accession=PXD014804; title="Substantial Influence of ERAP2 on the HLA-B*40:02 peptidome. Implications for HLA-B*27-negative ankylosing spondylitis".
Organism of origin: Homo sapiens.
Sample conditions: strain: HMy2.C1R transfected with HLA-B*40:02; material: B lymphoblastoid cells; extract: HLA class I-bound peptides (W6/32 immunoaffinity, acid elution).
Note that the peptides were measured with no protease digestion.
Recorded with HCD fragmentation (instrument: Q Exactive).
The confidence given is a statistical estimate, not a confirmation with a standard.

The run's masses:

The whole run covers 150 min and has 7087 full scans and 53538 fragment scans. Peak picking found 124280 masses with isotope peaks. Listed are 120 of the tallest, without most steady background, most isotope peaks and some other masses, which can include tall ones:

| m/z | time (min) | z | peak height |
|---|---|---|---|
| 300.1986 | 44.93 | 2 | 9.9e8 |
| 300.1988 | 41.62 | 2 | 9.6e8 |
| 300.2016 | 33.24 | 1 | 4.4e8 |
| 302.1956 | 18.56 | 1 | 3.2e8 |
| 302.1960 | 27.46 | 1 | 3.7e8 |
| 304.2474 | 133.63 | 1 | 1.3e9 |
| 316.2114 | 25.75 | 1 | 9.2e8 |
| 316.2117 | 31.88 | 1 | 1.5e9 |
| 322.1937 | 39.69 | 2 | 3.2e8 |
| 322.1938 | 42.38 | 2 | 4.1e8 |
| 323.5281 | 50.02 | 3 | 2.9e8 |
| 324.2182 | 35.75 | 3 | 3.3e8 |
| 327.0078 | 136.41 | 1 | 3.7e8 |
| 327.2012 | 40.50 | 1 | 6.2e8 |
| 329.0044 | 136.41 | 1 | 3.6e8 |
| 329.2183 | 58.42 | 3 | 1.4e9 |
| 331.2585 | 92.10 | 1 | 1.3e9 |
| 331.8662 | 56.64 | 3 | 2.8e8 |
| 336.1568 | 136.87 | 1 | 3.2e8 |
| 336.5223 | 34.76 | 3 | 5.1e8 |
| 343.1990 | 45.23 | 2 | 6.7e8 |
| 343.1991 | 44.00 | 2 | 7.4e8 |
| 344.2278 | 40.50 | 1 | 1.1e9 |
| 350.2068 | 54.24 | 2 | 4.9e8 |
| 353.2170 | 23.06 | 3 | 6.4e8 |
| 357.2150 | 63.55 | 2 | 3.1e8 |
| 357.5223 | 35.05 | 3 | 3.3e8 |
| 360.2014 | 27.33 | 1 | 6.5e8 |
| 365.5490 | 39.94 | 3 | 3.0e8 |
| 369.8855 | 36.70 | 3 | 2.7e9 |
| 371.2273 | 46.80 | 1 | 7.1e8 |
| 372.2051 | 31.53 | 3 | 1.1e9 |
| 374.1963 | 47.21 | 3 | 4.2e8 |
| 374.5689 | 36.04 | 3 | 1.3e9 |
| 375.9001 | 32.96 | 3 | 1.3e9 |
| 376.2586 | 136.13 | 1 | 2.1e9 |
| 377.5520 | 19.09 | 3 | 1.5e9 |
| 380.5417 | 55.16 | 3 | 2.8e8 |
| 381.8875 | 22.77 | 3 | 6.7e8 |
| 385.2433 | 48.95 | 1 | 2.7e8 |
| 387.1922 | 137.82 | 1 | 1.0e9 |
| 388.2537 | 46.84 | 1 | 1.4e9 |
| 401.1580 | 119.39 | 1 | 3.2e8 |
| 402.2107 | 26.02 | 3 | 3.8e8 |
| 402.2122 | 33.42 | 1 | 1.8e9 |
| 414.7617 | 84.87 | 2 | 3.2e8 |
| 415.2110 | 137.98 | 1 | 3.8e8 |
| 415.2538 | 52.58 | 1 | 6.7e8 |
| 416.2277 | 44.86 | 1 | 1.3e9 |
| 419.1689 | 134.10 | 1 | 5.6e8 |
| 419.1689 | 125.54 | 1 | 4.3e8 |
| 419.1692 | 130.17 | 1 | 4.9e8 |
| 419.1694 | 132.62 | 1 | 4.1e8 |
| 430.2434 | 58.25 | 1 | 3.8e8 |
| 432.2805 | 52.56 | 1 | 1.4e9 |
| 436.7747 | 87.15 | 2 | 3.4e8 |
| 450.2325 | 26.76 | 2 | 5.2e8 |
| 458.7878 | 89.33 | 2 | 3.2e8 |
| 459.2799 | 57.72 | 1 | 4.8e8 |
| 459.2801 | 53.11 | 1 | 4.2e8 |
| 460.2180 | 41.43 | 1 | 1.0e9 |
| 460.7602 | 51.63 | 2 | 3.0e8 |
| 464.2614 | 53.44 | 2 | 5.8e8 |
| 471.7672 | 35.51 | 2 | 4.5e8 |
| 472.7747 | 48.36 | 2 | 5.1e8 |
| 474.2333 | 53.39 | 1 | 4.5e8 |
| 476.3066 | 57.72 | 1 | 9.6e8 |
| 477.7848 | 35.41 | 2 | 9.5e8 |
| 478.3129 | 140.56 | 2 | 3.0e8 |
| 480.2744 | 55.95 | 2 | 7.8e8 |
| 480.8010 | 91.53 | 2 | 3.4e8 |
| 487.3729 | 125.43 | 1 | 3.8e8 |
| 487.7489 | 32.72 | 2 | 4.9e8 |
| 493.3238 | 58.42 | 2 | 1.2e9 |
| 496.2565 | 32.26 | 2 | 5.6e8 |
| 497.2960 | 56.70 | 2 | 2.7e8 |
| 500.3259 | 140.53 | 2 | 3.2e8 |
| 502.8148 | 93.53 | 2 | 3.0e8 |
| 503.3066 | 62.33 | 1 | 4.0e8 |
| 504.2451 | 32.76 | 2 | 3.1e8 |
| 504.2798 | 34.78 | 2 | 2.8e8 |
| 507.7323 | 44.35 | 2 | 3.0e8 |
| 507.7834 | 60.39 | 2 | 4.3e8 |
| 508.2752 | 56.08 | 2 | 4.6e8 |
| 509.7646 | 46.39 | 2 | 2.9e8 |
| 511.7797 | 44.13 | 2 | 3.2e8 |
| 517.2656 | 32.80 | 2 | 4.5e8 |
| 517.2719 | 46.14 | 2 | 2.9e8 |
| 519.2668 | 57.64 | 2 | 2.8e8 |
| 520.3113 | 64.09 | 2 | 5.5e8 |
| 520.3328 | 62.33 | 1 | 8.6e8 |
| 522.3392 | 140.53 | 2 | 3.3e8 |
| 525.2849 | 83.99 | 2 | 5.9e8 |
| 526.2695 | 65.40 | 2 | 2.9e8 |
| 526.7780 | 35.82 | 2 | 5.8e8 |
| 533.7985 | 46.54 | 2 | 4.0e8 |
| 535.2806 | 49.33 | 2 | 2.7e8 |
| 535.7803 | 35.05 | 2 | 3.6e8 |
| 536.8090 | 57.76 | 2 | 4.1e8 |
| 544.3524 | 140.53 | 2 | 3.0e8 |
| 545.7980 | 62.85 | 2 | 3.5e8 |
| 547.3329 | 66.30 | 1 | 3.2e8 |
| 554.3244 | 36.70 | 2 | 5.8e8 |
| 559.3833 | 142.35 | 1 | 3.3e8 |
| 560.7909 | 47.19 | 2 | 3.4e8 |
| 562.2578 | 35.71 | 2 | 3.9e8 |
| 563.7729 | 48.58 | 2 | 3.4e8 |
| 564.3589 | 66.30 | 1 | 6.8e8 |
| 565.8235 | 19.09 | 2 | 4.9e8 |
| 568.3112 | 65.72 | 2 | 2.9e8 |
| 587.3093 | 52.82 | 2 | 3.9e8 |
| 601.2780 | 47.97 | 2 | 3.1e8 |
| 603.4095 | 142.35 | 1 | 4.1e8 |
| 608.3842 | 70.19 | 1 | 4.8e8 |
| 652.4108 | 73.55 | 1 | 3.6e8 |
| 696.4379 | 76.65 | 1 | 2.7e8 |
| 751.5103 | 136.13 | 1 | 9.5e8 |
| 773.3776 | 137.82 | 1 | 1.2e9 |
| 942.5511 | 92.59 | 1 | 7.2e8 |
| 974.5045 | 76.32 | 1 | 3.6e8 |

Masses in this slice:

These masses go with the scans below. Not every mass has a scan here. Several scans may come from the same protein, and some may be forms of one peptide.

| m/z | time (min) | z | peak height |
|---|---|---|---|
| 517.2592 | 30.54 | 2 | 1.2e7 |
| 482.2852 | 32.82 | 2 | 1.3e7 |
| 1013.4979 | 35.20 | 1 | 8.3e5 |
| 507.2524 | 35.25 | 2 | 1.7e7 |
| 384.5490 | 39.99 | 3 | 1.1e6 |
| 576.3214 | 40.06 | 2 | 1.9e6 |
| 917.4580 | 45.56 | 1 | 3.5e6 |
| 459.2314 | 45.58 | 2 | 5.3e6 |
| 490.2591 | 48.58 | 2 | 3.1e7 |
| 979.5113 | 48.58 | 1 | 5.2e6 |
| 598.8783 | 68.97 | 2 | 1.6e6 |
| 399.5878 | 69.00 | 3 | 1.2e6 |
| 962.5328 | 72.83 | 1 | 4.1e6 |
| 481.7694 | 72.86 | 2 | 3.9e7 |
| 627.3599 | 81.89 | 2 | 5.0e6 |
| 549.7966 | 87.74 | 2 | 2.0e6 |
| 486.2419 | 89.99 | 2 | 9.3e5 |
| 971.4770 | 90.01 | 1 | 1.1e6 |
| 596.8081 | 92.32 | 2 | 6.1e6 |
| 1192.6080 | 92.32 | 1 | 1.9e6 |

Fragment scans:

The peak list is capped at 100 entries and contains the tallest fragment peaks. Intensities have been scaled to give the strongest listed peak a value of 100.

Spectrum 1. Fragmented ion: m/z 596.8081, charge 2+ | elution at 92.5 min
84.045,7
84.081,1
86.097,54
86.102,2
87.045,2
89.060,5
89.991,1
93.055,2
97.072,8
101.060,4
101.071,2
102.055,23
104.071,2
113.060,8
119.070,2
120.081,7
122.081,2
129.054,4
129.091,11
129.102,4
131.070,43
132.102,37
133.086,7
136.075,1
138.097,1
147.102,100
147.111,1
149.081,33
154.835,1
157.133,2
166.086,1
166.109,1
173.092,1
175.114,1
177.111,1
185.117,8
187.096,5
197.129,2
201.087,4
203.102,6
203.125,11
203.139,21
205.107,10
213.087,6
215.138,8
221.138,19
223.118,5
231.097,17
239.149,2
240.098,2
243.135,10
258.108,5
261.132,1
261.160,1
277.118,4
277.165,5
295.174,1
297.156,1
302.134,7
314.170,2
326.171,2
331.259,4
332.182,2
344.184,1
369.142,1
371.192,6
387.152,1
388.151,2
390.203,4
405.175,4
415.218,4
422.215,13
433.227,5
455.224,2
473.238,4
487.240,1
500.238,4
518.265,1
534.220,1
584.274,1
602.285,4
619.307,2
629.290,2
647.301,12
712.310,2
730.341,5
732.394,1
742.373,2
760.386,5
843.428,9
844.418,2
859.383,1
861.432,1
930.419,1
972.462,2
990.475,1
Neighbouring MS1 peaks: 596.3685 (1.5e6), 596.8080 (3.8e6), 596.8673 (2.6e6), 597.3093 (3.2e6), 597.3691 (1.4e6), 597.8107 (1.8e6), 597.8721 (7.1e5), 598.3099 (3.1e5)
Candidate: IEQEFLTEAL (very high)
Protein: Ribonucleoside-diphosphate reductase subunit M2 (RRM2, P31350) (or a close relative)
What each peak is:
immonium E-H2O	84.045
immonium L/I	86.097
immonium Q	101.071
immonium E	102.055
immonium F	120.081
y1	132.102
y2	203.139
a2	215.138
b2	243.135
int TEA	302.134
y3-H2O	314.170
int LTE-H2O	326.171
y3	332.182
int LTE	344.184
int EQE-H2O	369.142
b3	371.192
int EQE	387.152
int EFL	390.203
int QEF	405.175
y4-H2O	415.218
y4	433.227
b4	500.238
int EQEF	534.220
a5	619.307
b5-H2O	629.290
b5	647.301
a6	732.394
b6-H2O	742.373
b6	760.386
b7-H2O	843.428
b7-NH3	844.418
b7	861.432
b8-H2O	972.462
b8	990.475

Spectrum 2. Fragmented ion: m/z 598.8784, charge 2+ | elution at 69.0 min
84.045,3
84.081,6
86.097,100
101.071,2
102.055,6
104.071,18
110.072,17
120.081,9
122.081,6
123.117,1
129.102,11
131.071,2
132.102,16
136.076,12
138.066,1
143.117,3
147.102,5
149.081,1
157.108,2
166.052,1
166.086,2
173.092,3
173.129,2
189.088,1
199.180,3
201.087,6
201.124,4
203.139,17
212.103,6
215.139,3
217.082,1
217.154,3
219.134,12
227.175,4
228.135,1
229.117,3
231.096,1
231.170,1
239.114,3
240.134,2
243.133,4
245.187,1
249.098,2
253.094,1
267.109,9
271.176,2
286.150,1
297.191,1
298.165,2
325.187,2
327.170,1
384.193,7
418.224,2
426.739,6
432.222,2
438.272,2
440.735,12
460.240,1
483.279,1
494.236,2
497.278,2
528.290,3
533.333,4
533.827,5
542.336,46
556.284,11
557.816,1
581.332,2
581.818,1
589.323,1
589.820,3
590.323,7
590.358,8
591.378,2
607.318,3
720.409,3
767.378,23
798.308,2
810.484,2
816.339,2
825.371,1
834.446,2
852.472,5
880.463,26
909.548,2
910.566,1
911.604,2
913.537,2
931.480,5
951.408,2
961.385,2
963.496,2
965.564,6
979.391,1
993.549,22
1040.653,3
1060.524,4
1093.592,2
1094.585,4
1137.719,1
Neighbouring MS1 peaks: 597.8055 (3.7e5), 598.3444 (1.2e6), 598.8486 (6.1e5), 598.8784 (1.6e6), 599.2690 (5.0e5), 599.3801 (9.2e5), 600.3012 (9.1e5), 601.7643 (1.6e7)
Candidate: REIIINAVRI (high)
Protein: Ribonucleoside-diphosphate reductase subunit M2 (RRM2, P31350)
What each peak is:
immonium E-H2O	84.045
immonium L/I	86.097
immonium E	102.055
y1	132.102
y2-NH3	271.176
b2	286.150
b9(2+)	533.333
prec-NH3(2+)	590.358
b7	810.484
b8	909.548
y8	911.604
y9	1040.653

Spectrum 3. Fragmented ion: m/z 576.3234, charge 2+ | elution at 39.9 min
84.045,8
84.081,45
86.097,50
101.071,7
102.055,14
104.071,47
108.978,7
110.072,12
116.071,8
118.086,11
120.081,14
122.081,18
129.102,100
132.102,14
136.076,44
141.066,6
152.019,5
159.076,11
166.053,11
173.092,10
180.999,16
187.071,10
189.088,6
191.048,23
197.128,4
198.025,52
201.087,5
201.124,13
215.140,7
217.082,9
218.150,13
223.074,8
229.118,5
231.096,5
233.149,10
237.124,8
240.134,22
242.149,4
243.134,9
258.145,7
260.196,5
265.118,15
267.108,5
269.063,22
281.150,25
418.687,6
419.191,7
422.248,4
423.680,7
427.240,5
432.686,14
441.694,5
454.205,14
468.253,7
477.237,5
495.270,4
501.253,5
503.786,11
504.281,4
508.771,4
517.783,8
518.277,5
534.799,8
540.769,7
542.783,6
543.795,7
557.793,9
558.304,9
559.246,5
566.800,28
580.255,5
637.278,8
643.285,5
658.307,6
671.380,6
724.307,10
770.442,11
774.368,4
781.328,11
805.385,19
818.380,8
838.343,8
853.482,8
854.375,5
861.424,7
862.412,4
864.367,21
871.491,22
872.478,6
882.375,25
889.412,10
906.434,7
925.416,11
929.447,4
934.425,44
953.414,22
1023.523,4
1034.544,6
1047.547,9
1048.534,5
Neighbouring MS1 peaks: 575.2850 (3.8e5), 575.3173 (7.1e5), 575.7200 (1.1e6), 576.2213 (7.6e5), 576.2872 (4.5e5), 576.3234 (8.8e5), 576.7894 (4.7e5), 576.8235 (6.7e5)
Candidate: KEKVGEVTYV (high)
Protein: Heterogeneous nuclear ribonucleoprotein M (HNRNPM, P52272)
What each peak is:
immonium E-H2O	84.045
immonium K-NH3	84.081
immonium E	102.055
y1	118.086
immonium Y	136.076
b2-H2O	240.134
b2	258.145
y2	281.150
b8-H2O(2+)	427.240
b9-H2O(2+)	508.771
b9(2+)	517.783
b6	671.380
b7	770.442
b8-H2O	853.482
b8	871.491
y9	1023.523
b9	1034.544

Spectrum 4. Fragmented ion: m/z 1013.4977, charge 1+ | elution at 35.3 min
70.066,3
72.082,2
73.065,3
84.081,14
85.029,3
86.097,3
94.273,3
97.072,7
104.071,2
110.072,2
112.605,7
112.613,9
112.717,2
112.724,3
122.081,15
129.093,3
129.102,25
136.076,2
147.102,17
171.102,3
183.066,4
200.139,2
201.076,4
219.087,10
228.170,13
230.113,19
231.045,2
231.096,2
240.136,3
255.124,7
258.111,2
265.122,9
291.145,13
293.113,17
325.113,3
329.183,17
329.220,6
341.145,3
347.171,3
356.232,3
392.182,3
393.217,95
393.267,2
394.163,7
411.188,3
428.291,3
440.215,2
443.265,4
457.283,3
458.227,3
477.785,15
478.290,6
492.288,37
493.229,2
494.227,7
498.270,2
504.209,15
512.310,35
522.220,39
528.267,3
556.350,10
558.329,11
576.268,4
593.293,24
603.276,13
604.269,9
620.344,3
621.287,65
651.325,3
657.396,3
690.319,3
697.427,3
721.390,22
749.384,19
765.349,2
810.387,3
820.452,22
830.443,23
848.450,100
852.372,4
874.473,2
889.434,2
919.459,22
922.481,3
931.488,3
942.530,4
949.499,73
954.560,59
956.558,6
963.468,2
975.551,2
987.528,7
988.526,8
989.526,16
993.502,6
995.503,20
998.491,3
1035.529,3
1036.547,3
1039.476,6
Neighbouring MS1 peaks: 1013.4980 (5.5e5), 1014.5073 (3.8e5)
Candidate: YETQVKVM[+15.9949] (very high)
Protein: TAR DNA-binding protein 43 (TARDBP, Q13148)
What each peak is:
immonium V	72.082
immonium K-NH3	84.081
immonium Y	136.076
int VK	228.170
int TQ	230.113
int ET	231.096
y2	265.122
b2	293.113
int TQV	329.183
y3-CH4SO	329.220
int QVK	356.232
y3	393.217
b3	394.163
int ETQV	458.227
y4	492.288
a4	494.227
b4-H2O	504.209
b4	522.220
a5	593.293
b5-H2O	603.276
y5	620.344
b5	621.287
y6-CH4SO	657.396
y6	721.390
b6	749.384
a7	820.452
b7-H2O	830.443
b7	848.450
prec-CH4SO	949.499

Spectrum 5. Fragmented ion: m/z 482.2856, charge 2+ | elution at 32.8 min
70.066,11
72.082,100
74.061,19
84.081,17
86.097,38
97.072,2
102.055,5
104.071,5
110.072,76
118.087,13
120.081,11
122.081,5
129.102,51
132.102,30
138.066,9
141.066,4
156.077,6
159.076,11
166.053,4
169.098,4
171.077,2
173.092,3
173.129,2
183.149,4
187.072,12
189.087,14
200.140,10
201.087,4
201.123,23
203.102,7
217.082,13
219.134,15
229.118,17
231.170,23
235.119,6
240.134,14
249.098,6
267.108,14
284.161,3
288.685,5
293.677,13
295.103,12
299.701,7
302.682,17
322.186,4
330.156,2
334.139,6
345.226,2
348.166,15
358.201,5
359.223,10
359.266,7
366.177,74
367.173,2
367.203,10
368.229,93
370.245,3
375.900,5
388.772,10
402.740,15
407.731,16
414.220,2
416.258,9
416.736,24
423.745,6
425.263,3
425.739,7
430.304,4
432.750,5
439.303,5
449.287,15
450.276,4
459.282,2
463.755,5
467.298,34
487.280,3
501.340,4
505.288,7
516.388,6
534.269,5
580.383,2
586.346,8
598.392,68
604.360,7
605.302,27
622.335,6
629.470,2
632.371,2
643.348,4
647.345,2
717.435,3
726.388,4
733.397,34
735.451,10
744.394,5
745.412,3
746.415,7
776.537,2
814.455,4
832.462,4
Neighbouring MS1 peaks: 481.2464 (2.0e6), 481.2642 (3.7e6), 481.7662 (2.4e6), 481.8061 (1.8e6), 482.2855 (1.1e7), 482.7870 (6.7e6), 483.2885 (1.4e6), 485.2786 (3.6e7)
Candidate: VEHPAAKVL (very high)
Protein: T-complex protein 1 subunit alpha (TCP1, P17987)
What each peak is:
immonium P	70.066
immonium V	72.082
immonium K-NH3	84.081
immonium L/I	86.097
immonium E	102.055
immonium H	110.072
y1	132.102
int PA	169.098
int AK	200.140
a2	201.123
b2	229.118
y2	231.170
int HP	235.119
int PAA	240.134
int EH-H2O	249.098
int EH	267.108
y6(2+)	299.701
b3-H2O	348.166
b7-H2O(2+)	358.201
y3	359.266
b3	366.177
b7(2+)	367.203
y7(2+)	368.229
int AAKV	370.245
b8-H2O(2+)	407.731
b8(2+)	416.736
y8-H2O(2+)	423.745
y4	430.304
y8(2+)	432.750
int PAAKV	467.298
y5	501.340
b5	534.269
y6	598.392
b6	605.302
b7	733.397
y7	735.451
b8-H2O	814.455
b8	832.462

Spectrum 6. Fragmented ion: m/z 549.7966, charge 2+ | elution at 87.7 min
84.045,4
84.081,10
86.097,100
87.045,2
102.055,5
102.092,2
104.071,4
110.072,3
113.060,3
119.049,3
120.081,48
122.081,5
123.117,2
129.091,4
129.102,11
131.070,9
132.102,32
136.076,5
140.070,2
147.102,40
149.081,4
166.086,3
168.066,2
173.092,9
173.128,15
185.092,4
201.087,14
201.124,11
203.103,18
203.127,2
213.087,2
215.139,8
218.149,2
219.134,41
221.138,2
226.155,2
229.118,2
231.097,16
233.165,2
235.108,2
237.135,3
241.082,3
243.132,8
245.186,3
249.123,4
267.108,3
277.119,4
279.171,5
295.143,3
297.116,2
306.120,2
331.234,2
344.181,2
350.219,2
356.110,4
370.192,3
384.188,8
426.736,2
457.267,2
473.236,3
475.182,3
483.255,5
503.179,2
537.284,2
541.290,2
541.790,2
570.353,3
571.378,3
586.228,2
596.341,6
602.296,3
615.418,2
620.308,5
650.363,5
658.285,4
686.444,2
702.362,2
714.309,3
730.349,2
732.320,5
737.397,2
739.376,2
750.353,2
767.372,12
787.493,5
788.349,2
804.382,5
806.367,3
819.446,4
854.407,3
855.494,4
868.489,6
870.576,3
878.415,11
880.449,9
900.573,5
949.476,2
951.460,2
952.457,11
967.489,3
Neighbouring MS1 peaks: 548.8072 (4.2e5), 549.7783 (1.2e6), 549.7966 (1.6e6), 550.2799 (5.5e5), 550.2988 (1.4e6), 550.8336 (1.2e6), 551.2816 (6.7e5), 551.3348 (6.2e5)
Candidate: TENKFFISI (very high)
Protein: Serine incorporator 3 (SERINC3, Q13530)
What each peak is:
immonium E-H2O	84.045
immonium K-NH3	84.081
immonium L/I	86.097
immonium E	102.055
immonium F	120.081
y1	132.102
y2-H2O	201.124
a2	203.103
b2-H2O	213.087
y2	219.134
b2	231.097
int FF	295.143
b6(2+)	384.188
b4	473.236
int NKFF	537.284
b5-H2O	602.296
b5	620.308
a6	739.376
b6-NH3	750.353
b6	767.372
y7	868.489
b7	880.449
b8-H2O	949.476
b8	967.489

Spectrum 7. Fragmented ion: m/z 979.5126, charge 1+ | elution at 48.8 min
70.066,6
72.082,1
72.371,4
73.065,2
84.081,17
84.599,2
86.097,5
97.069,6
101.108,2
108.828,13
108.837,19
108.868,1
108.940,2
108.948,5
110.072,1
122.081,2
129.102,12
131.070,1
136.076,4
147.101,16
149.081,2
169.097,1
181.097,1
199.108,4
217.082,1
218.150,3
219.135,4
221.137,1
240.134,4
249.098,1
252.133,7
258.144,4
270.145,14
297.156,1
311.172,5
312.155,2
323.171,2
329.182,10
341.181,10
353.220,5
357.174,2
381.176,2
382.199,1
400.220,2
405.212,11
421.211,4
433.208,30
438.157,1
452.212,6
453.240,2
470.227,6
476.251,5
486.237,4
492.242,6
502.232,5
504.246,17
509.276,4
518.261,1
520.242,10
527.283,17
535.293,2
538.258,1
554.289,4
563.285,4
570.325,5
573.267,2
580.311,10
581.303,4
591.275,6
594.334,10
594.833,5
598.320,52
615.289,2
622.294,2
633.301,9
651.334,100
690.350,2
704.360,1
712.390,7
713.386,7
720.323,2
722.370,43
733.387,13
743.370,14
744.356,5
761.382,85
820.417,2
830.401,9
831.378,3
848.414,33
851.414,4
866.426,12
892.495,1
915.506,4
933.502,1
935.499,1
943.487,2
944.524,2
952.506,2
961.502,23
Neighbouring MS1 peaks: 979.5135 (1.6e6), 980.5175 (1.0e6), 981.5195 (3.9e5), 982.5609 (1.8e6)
Candidate: KEAPTAYSL (very high)
Protein: Amidophosphoribosyltransferase (PPAT, Q06203)
What each peak is:
immonium P	70.066
immonium K-NH3	84.081
immonium L/I	86.097
a1	101.108
immonium Y	136.076
int AP	169.097
int PT-H2O	181.097
int PT	199.108
y2	219.135
int APT-H2O	252.133
b2	258.144
int APT	270.145
b3	329.182
int APTA	341.181
y3	382.199
int PTAY	433.208
y4	453.240
b5-H2O	509.276
int PTAYS	520.242
b5	527.283
y5	554.289
a6	570.325
b6-H2O	580.311
b6	598.320
y6	651.334
y7-H2O	704.360
y7	722.370
a7	733.387
b7-H2O	743.370
b7-NH3	744.356
b7	761.382
a8	820.417
b8-H2O	830.401
b8	848.414
y8	851.414
prec-H2O	961.502

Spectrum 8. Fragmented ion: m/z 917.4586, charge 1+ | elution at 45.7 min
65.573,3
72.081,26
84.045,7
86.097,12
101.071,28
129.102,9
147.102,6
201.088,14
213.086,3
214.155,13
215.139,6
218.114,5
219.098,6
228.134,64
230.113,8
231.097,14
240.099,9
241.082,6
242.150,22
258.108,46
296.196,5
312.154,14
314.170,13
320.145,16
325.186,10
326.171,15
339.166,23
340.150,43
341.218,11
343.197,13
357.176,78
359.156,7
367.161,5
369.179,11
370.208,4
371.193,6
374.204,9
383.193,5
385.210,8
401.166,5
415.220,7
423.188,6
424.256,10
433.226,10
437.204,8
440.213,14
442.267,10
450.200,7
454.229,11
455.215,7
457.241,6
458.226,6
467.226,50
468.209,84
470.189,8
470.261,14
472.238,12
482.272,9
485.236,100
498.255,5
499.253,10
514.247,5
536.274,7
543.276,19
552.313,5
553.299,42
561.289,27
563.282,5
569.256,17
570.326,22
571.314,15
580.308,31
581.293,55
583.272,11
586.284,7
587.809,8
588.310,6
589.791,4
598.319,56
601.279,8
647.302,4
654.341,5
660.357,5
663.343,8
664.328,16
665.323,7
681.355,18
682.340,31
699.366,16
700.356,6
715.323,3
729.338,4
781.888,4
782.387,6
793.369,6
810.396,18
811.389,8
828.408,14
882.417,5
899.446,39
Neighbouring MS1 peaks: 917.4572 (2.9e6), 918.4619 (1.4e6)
Candidate: QEVQITEA (very high)
Protein: Ribonucleoside-diphosphate reductase subunit M2 (RRM2, P31350)
What each peak is:
immonium V	72.081
immonium E-H2O	84.045
immonium L/I	86.097
a1	101.071
y2-H2O	201.088
int TE-H2O	213.086
int QI-CO	214.155
int IT	215.139
y2	219.098
int VQ	228.134
a2	230.113
int TE	231.097
int QI	242.150
b2	258.108
y3	320.145
int QIT-H2O	325.186
int VQI	341.218
int QIT	343.197
b3	357.176
y4-H2O	415.220
y4	433.226
int VQIT	442.267
a4	457.241
b4-H2O	467.226
b4-NH3	468.209
int EVQI	470.261
int QITE	472.238
b4	485.236
y5-H2O	543.276
y5	561.289
a5	570.326
b5-H2O	580.308
b5-NH3	581.293
b5	598.319
y6	660.357
b6-H2O	681.355
b6-NH3	682.340
b6	699.366
b7-H2O	810.396
b7-NH3	811.389
b7	828.408
prec-H2O	899.446

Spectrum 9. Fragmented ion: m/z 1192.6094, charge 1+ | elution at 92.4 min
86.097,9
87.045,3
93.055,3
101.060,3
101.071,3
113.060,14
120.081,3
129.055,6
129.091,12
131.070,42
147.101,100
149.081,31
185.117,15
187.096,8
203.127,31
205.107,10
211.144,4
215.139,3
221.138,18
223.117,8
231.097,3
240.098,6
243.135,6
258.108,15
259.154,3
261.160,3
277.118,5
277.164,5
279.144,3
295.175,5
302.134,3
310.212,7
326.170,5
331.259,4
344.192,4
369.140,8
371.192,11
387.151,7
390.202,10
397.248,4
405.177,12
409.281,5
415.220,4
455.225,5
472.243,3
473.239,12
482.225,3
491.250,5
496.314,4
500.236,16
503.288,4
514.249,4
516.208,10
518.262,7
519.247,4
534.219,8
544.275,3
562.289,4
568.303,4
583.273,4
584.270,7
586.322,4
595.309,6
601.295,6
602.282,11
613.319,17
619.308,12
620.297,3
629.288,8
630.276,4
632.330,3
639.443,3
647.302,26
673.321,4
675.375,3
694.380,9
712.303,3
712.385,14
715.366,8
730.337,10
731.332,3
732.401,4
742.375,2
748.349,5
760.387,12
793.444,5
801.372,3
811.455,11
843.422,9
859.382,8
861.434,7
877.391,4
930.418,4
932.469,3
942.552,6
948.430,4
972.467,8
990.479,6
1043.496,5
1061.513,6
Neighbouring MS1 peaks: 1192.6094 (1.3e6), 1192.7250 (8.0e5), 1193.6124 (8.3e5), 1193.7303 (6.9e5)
The same neutral mass as scan 1, in a different charge state and at about the same time. Shared peaks include that scan's b2, b3, b4, b5, b6, b7 and b8.
Candidate: IEQEFLTEAL (very high)
Protein: Ribonucleoside-diphosphate reductase subunit M2 (RRM2, P31350) (or a close relative)
What each peak is:
immonium L/I	86.097
immonium Q	101.071
immonium F	120.081
a2	215.139
b2	243.135
b3	371.192
y4-H2O	415.220
a4	472.243
b4	500.236
a5	619.308
b5-H2O	629.288
b5-NH3	630.276
b5	647.302
y6-H2O	675.375
b6-H2O	742.375
b6	760.387
b7-H2O	843.422
b7	861.434
y8-H2O	932.469
b8-H2O	972.467
b8	990.479
b9-H2O	1043.496
b9	1061.513

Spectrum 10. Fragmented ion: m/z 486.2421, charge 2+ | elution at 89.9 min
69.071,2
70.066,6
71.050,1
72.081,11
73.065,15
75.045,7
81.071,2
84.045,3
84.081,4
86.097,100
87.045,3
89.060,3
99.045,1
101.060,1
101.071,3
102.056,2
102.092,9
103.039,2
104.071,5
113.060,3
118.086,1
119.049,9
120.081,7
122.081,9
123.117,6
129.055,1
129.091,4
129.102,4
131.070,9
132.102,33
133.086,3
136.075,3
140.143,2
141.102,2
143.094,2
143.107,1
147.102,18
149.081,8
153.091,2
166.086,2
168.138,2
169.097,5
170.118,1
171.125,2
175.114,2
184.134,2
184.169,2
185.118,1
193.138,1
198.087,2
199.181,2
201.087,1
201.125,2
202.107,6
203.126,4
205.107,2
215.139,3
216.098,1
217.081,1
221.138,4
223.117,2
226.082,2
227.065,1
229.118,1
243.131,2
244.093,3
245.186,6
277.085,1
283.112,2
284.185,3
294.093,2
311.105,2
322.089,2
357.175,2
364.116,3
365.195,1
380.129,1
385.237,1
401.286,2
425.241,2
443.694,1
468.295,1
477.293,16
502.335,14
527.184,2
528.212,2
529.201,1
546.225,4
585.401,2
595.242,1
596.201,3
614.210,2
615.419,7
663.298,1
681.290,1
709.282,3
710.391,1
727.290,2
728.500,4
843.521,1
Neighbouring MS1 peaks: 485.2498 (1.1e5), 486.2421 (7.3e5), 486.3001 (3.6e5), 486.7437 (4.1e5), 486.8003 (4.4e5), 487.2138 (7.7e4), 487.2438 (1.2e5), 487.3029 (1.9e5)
Candidate: SEM[+15.9949]YSLLI (high)
Protein: Ribonucleoside-diphosphate reductase subunit M2 (RRM2, P31350) (or a close relative)
What each peak is:
immonium E-H2O	84.045
immonium L/I	86.097
immonium E	102.056
y1	132.102
immonium Y	136.075
b2	217.081
y2	245.186
b3	364.116
b4	527.184
b5-H2O	596.201
b5	614.210
b6-CH4SO	663.298
b6-H2O	709.282
b6	727.290

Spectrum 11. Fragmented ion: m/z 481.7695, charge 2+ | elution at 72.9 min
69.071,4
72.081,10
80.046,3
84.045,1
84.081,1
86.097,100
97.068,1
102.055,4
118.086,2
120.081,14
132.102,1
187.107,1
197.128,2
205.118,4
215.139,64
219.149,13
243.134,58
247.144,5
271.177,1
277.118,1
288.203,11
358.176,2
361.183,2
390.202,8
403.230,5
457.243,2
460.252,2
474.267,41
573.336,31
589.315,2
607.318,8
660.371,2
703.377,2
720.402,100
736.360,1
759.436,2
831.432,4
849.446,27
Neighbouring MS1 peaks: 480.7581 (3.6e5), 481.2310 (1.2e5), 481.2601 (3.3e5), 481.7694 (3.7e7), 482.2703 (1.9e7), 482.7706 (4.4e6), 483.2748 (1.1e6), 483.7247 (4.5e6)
Candidate: IEFVADRL (very high)
Protein: Ribonucleoside-diphosphate reductase subunit M2 (RRM2, P31350) (or a close relative)
What each peak is:
immonium V	72.081
immonium E-H2O	84.045
immonium L/I	86.097
immonium E	102.055
immonium F	120.081
y1	132.102
a2	215.139
int FV-CO	219.149
b2	243.134
int FV	247.144
y2-NH3	271.177
int EF	277.118
y2	288.203
b3	390.202
y3	403.230
y4-NH3	457.243
y4	474.267
y5	573.336
y6-NH3	703.377
y6	720.402
b7	831.432
y7	849.446

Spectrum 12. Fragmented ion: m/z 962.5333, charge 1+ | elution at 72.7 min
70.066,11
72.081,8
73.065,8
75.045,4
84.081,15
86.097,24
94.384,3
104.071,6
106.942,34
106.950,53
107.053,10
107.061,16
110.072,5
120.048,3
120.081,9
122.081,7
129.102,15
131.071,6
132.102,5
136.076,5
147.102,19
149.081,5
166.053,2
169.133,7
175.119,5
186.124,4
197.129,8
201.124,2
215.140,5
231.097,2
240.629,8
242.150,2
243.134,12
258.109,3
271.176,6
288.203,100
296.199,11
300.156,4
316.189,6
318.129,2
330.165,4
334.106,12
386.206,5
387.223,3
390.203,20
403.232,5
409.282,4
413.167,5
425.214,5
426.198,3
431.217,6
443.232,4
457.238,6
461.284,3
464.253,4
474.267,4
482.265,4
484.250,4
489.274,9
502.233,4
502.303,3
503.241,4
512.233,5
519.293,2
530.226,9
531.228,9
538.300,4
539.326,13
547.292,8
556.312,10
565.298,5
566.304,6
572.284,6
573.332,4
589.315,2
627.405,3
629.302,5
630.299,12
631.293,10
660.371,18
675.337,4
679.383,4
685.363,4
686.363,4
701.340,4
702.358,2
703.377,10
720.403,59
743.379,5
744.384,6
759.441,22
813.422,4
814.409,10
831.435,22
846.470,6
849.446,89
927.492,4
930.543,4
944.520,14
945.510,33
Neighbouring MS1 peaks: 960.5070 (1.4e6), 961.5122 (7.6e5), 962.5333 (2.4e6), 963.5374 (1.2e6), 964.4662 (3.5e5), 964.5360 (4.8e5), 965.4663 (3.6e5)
Same neutral mass as scan 11, at another charge and at about the same time. The peaks in common include that scan's b7, y1, y2, y3, y4, y5, y6 and y7.
Candidate: IEFVADRL (very high)
Protein: Ribonucleoside-diphosphate reductase subunit M2 (RRM2, P31350) (or a close relative)
What each peak is:
immonium V	72.081
immonium L/I	86.097
immonium F	120.081
y1	132.102
a2	215.140
b2	243.134
y2	288.203
b3	390.203
y3	403.232
y4-NH3	457.238
y4	474.267
b4	489.274
y5-NH3	556.312
y5	573.332
b6	675.337
y6-NH3	703.377
y6	720.403
b7-H2O	813.422
b7-NH3	814.409
b7	831.435
y7	849.446
prec-H2O	944.520
prec-NH3	945.510

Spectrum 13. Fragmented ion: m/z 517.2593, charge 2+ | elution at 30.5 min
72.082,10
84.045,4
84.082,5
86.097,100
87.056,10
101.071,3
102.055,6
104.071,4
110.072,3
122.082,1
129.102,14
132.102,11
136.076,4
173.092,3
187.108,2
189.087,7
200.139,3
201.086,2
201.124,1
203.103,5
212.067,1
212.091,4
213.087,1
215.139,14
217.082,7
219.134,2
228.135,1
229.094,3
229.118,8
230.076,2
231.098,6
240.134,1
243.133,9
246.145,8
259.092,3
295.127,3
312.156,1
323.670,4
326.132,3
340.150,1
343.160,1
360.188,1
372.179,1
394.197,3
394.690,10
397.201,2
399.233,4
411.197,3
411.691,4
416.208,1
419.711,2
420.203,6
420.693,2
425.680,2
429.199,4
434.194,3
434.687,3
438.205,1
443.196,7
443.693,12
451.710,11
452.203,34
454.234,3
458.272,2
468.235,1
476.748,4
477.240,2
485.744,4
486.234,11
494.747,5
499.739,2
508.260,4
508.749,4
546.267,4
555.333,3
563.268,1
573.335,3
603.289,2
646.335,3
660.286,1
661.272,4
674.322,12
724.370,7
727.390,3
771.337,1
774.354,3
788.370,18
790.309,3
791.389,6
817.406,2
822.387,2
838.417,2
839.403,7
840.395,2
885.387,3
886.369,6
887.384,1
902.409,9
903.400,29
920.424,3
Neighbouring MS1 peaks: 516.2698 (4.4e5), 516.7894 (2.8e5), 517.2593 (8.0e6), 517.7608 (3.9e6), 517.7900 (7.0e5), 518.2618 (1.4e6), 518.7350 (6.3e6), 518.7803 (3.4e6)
Candidate: LERM[+15.9949]GANNL (very high)
Protein: Heterogeneous nuclear ribonucleoprotein M (HNRNPM, P52272)
What each peak is:
immonium E-H2O	84.045
immonium L/I	86.097
immonium N	87.056
immonium E	102.055
y1	132.102
a2	215.139
y2-H2O	228.135
int NN	229.094
y2-NH3	229.118
b2	243.133
y2	246.145
y3-NH3	343.160
y3	360.188
b7(2+)	394.690
b3	399.233
b8-NH3(2+)	443.196
b8(2+)	451.710
y8-NH3(2+)	452.203
prec-H2O(2+)	508.260
prec-NH3(2+)	508.749
b4	546.267
b5	603.289
a6	646.335
b6	674.322
b7-CH4SO	724.370
b7-NH3	771.337
y7-NH3	774.354
b7	788.370
y7	791.389
b8-CH4SO	838.417
b8-NH3	885.387
b8	902.409
y8-NH3	903.400
y8	920.424

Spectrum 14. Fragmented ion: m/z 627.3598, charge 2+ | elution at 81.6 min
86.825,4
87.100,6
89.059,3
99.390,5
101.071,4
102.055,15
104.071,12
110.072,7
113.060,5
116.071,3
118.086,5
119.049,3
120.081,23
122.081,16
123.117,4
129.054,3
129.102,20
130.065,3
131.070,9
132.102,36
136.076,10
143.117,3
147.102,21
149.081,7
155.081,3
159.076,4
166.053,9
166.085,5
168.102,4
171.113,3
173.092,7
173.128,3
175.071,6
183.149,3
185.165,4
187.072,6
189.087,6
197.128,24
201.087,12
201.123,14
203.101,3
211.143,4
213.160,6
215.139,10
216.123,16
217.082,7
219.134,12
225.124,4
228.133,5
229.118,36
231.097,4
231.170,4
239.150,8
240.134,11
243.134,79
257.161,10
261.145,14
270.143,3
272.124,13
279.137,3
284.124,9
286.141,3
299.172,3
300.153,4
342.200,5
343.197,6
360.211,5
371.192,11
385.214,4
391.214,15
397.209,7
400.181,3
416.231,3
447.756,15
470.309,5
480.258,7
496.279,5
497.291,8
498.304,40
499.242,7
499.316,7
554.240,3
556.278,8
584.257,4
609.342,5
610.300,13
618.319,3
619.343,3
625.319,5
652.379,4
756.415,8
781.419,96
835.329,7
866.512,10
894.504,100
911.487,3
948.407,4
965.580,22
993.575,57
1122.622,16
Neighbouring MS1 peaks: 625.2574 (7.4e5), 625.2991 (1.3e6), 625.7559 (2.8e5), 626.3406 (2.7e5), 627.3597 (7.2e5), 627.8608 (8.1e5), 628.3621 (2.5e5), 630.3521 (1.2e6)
Candidate: REVLPGEIVEI (very high)
Protein: Amidophosphoribosyltransferase (PPAT, Q06203)
What each peak is:
immonium E	102.055
y1	132.102
int PG	155.081
int GE-CO	159.076
int LP-CO	183.149
int VL-CO	185.165
int GE	187.072
int EV-CO	201.123
int LP	211.143
int VL	213.160
int EV	229.118
y2-H2O	243.134
y2	261.145
int PGE	284.124
int GEI	300.153
y3-H2O	342.200
y3	360.211
b7(2+)	391.214
int LPGE	397.209
b8(2+)	447.756
a4	470.309
int PGEIV	496.279
b9(2+)	497.291
b4	498.304
int PGEIVE	625.319
b6	652.379
y7	756.415
b7	781.419
a8	866.512
b8	894.504
a9	965.580
b9	993.575
b10	1122.622

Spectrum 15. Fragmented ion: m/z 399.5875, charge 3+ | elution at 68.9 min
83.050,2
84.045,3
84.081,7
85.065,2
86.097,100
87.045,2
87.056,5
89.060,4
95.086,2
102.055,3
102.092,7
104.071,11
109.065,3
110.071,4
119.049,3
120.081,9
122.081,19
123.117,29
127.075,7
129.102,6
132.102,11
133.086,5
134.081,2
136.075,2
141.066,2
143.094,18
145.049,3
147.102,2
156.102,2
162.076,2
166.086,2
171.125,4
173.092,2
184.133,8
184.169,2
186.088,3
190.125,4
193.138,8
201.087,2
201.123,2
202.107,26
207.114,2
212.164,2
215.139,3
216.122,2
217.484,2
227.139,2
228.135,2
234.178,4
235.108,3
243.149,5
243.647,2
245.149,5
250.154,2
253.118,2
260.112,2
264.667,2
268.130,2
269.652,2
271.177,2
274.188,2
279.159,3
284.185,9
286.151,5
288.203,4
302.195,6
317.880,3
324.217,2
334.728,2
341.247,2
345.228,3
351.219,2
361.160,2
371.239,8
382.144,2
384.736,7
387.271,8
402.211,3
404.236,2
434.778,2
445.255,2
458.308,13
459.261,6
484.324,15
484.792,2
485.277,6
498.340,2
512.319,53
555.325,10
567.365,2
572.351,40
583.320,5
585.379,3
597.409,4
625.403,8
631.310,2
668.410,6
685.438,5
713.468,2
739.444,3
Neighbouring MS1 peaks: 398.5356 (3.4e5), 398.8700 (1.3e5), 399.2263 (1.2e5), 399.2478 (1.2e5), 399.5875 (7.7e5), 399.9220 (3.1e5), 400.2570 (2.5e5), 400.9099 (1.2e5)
Candidate: REIIINAVRI (very high)
Protein: Ribonucleoside-diphosphate reductase subunit M2 (RRM2, P31350)
What each peak is:
immonium E-H2O	84.045
immonium L/I	86.097
immonium N	87.056
immonium E	102.055
y1	132.102
int NA	186.088
int IN	228.135
y2-NH3	271.177
b2	286.151
y2	288.203
a3	371.239
y3	387.271
y4	458.308
a4	484.324
b4	512.319
y5-NH3	555.325
y5	572.351
a5	597.409
b5	625.403
y6-NH3	668.410
y6	685.438
b6	739.444

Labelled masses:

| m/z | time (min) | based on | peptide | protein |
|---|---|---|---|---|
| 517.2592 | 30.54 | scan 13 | LERM[+15.9949]GANNL | HNRNPM |
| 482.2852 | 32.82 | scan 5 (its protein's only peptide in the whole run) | VEHPAAKVL | TCP1 (rests on one peptide) |
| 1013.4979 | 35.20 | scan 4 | YETQVKVM[+15.9949] | TARDBP |
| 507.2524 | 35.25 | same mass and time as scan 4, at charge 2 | YETQVKVM[+15.9949] | TARDBP |
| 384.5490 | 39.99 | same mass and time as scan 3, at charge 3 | KEKVGEVTYV | HNRNPM |
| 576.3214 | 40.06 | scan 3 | KEKVGEVTYV | HNRNPM |
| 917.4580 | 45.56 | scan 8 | QEVQITEA | RRM2 |
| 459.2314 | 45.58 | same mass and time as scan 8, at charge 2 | QEVQITEA | RRM2 |
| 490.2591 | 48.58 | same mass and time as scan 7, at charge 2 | KEAPTAYSL | PPAT |
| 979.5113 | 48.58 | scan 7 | KEAPTAYSL | PPAT |
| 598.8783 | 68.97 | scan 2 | REIIINAVRI | RRM2 |
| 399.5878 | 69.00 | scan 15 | REIIINAVRI | RRM2 |
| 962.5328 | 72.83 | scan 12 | IEFVADRL | RRM2 (or a close relative) |
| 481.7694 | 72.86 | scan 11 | IEFVADRL | RRM2 (or a close relative) |
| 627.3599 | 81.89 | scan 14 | REVLPGEIVEI | PPAT |
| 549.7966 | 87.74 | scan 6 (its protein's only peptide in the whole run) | TENKFFISI | SERINC3 (rests on one peptide) |
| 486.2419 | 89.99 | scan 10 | SEM[+15.9949]YSLLI | RRM2 (or a close relative) |
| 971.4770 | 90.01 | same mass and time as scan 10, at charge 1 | SEM[+15.9949]YSLLI | RRM2 (or a close relative) |
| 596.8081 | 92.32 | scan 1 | IEQEFLTEAL | RRM2 (or a close relative) |
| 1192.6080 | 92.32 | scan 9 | IEQEFLTEAL | RRM2 (or a close relative) |

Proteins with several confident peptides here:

- Scans 1, 2, 8, 9, 10, 11, 12 and 15: 5 peptides of Ribonucleoside-diphosphate reductase subunit M2 (RRM2, P31350). These scans cover residues 151-158, 173-180, 290-308 and 324-331 of its 389 residues. 3 of the peptides could also come from a close relative.
- Scans 3 and 13: 2 peptides of Heterogeneous nuclear ribonucleoprotein M (HNRNPM, P52272). These scans cover residues 92-101 and 555-563 of its 730 residues.
- Scans 7 and 14: 2 peptides of Amidophosphoribosyltransferase (PPAT, Q06203). These scans cover residues 178-186 and 248-258 of its 517 residues.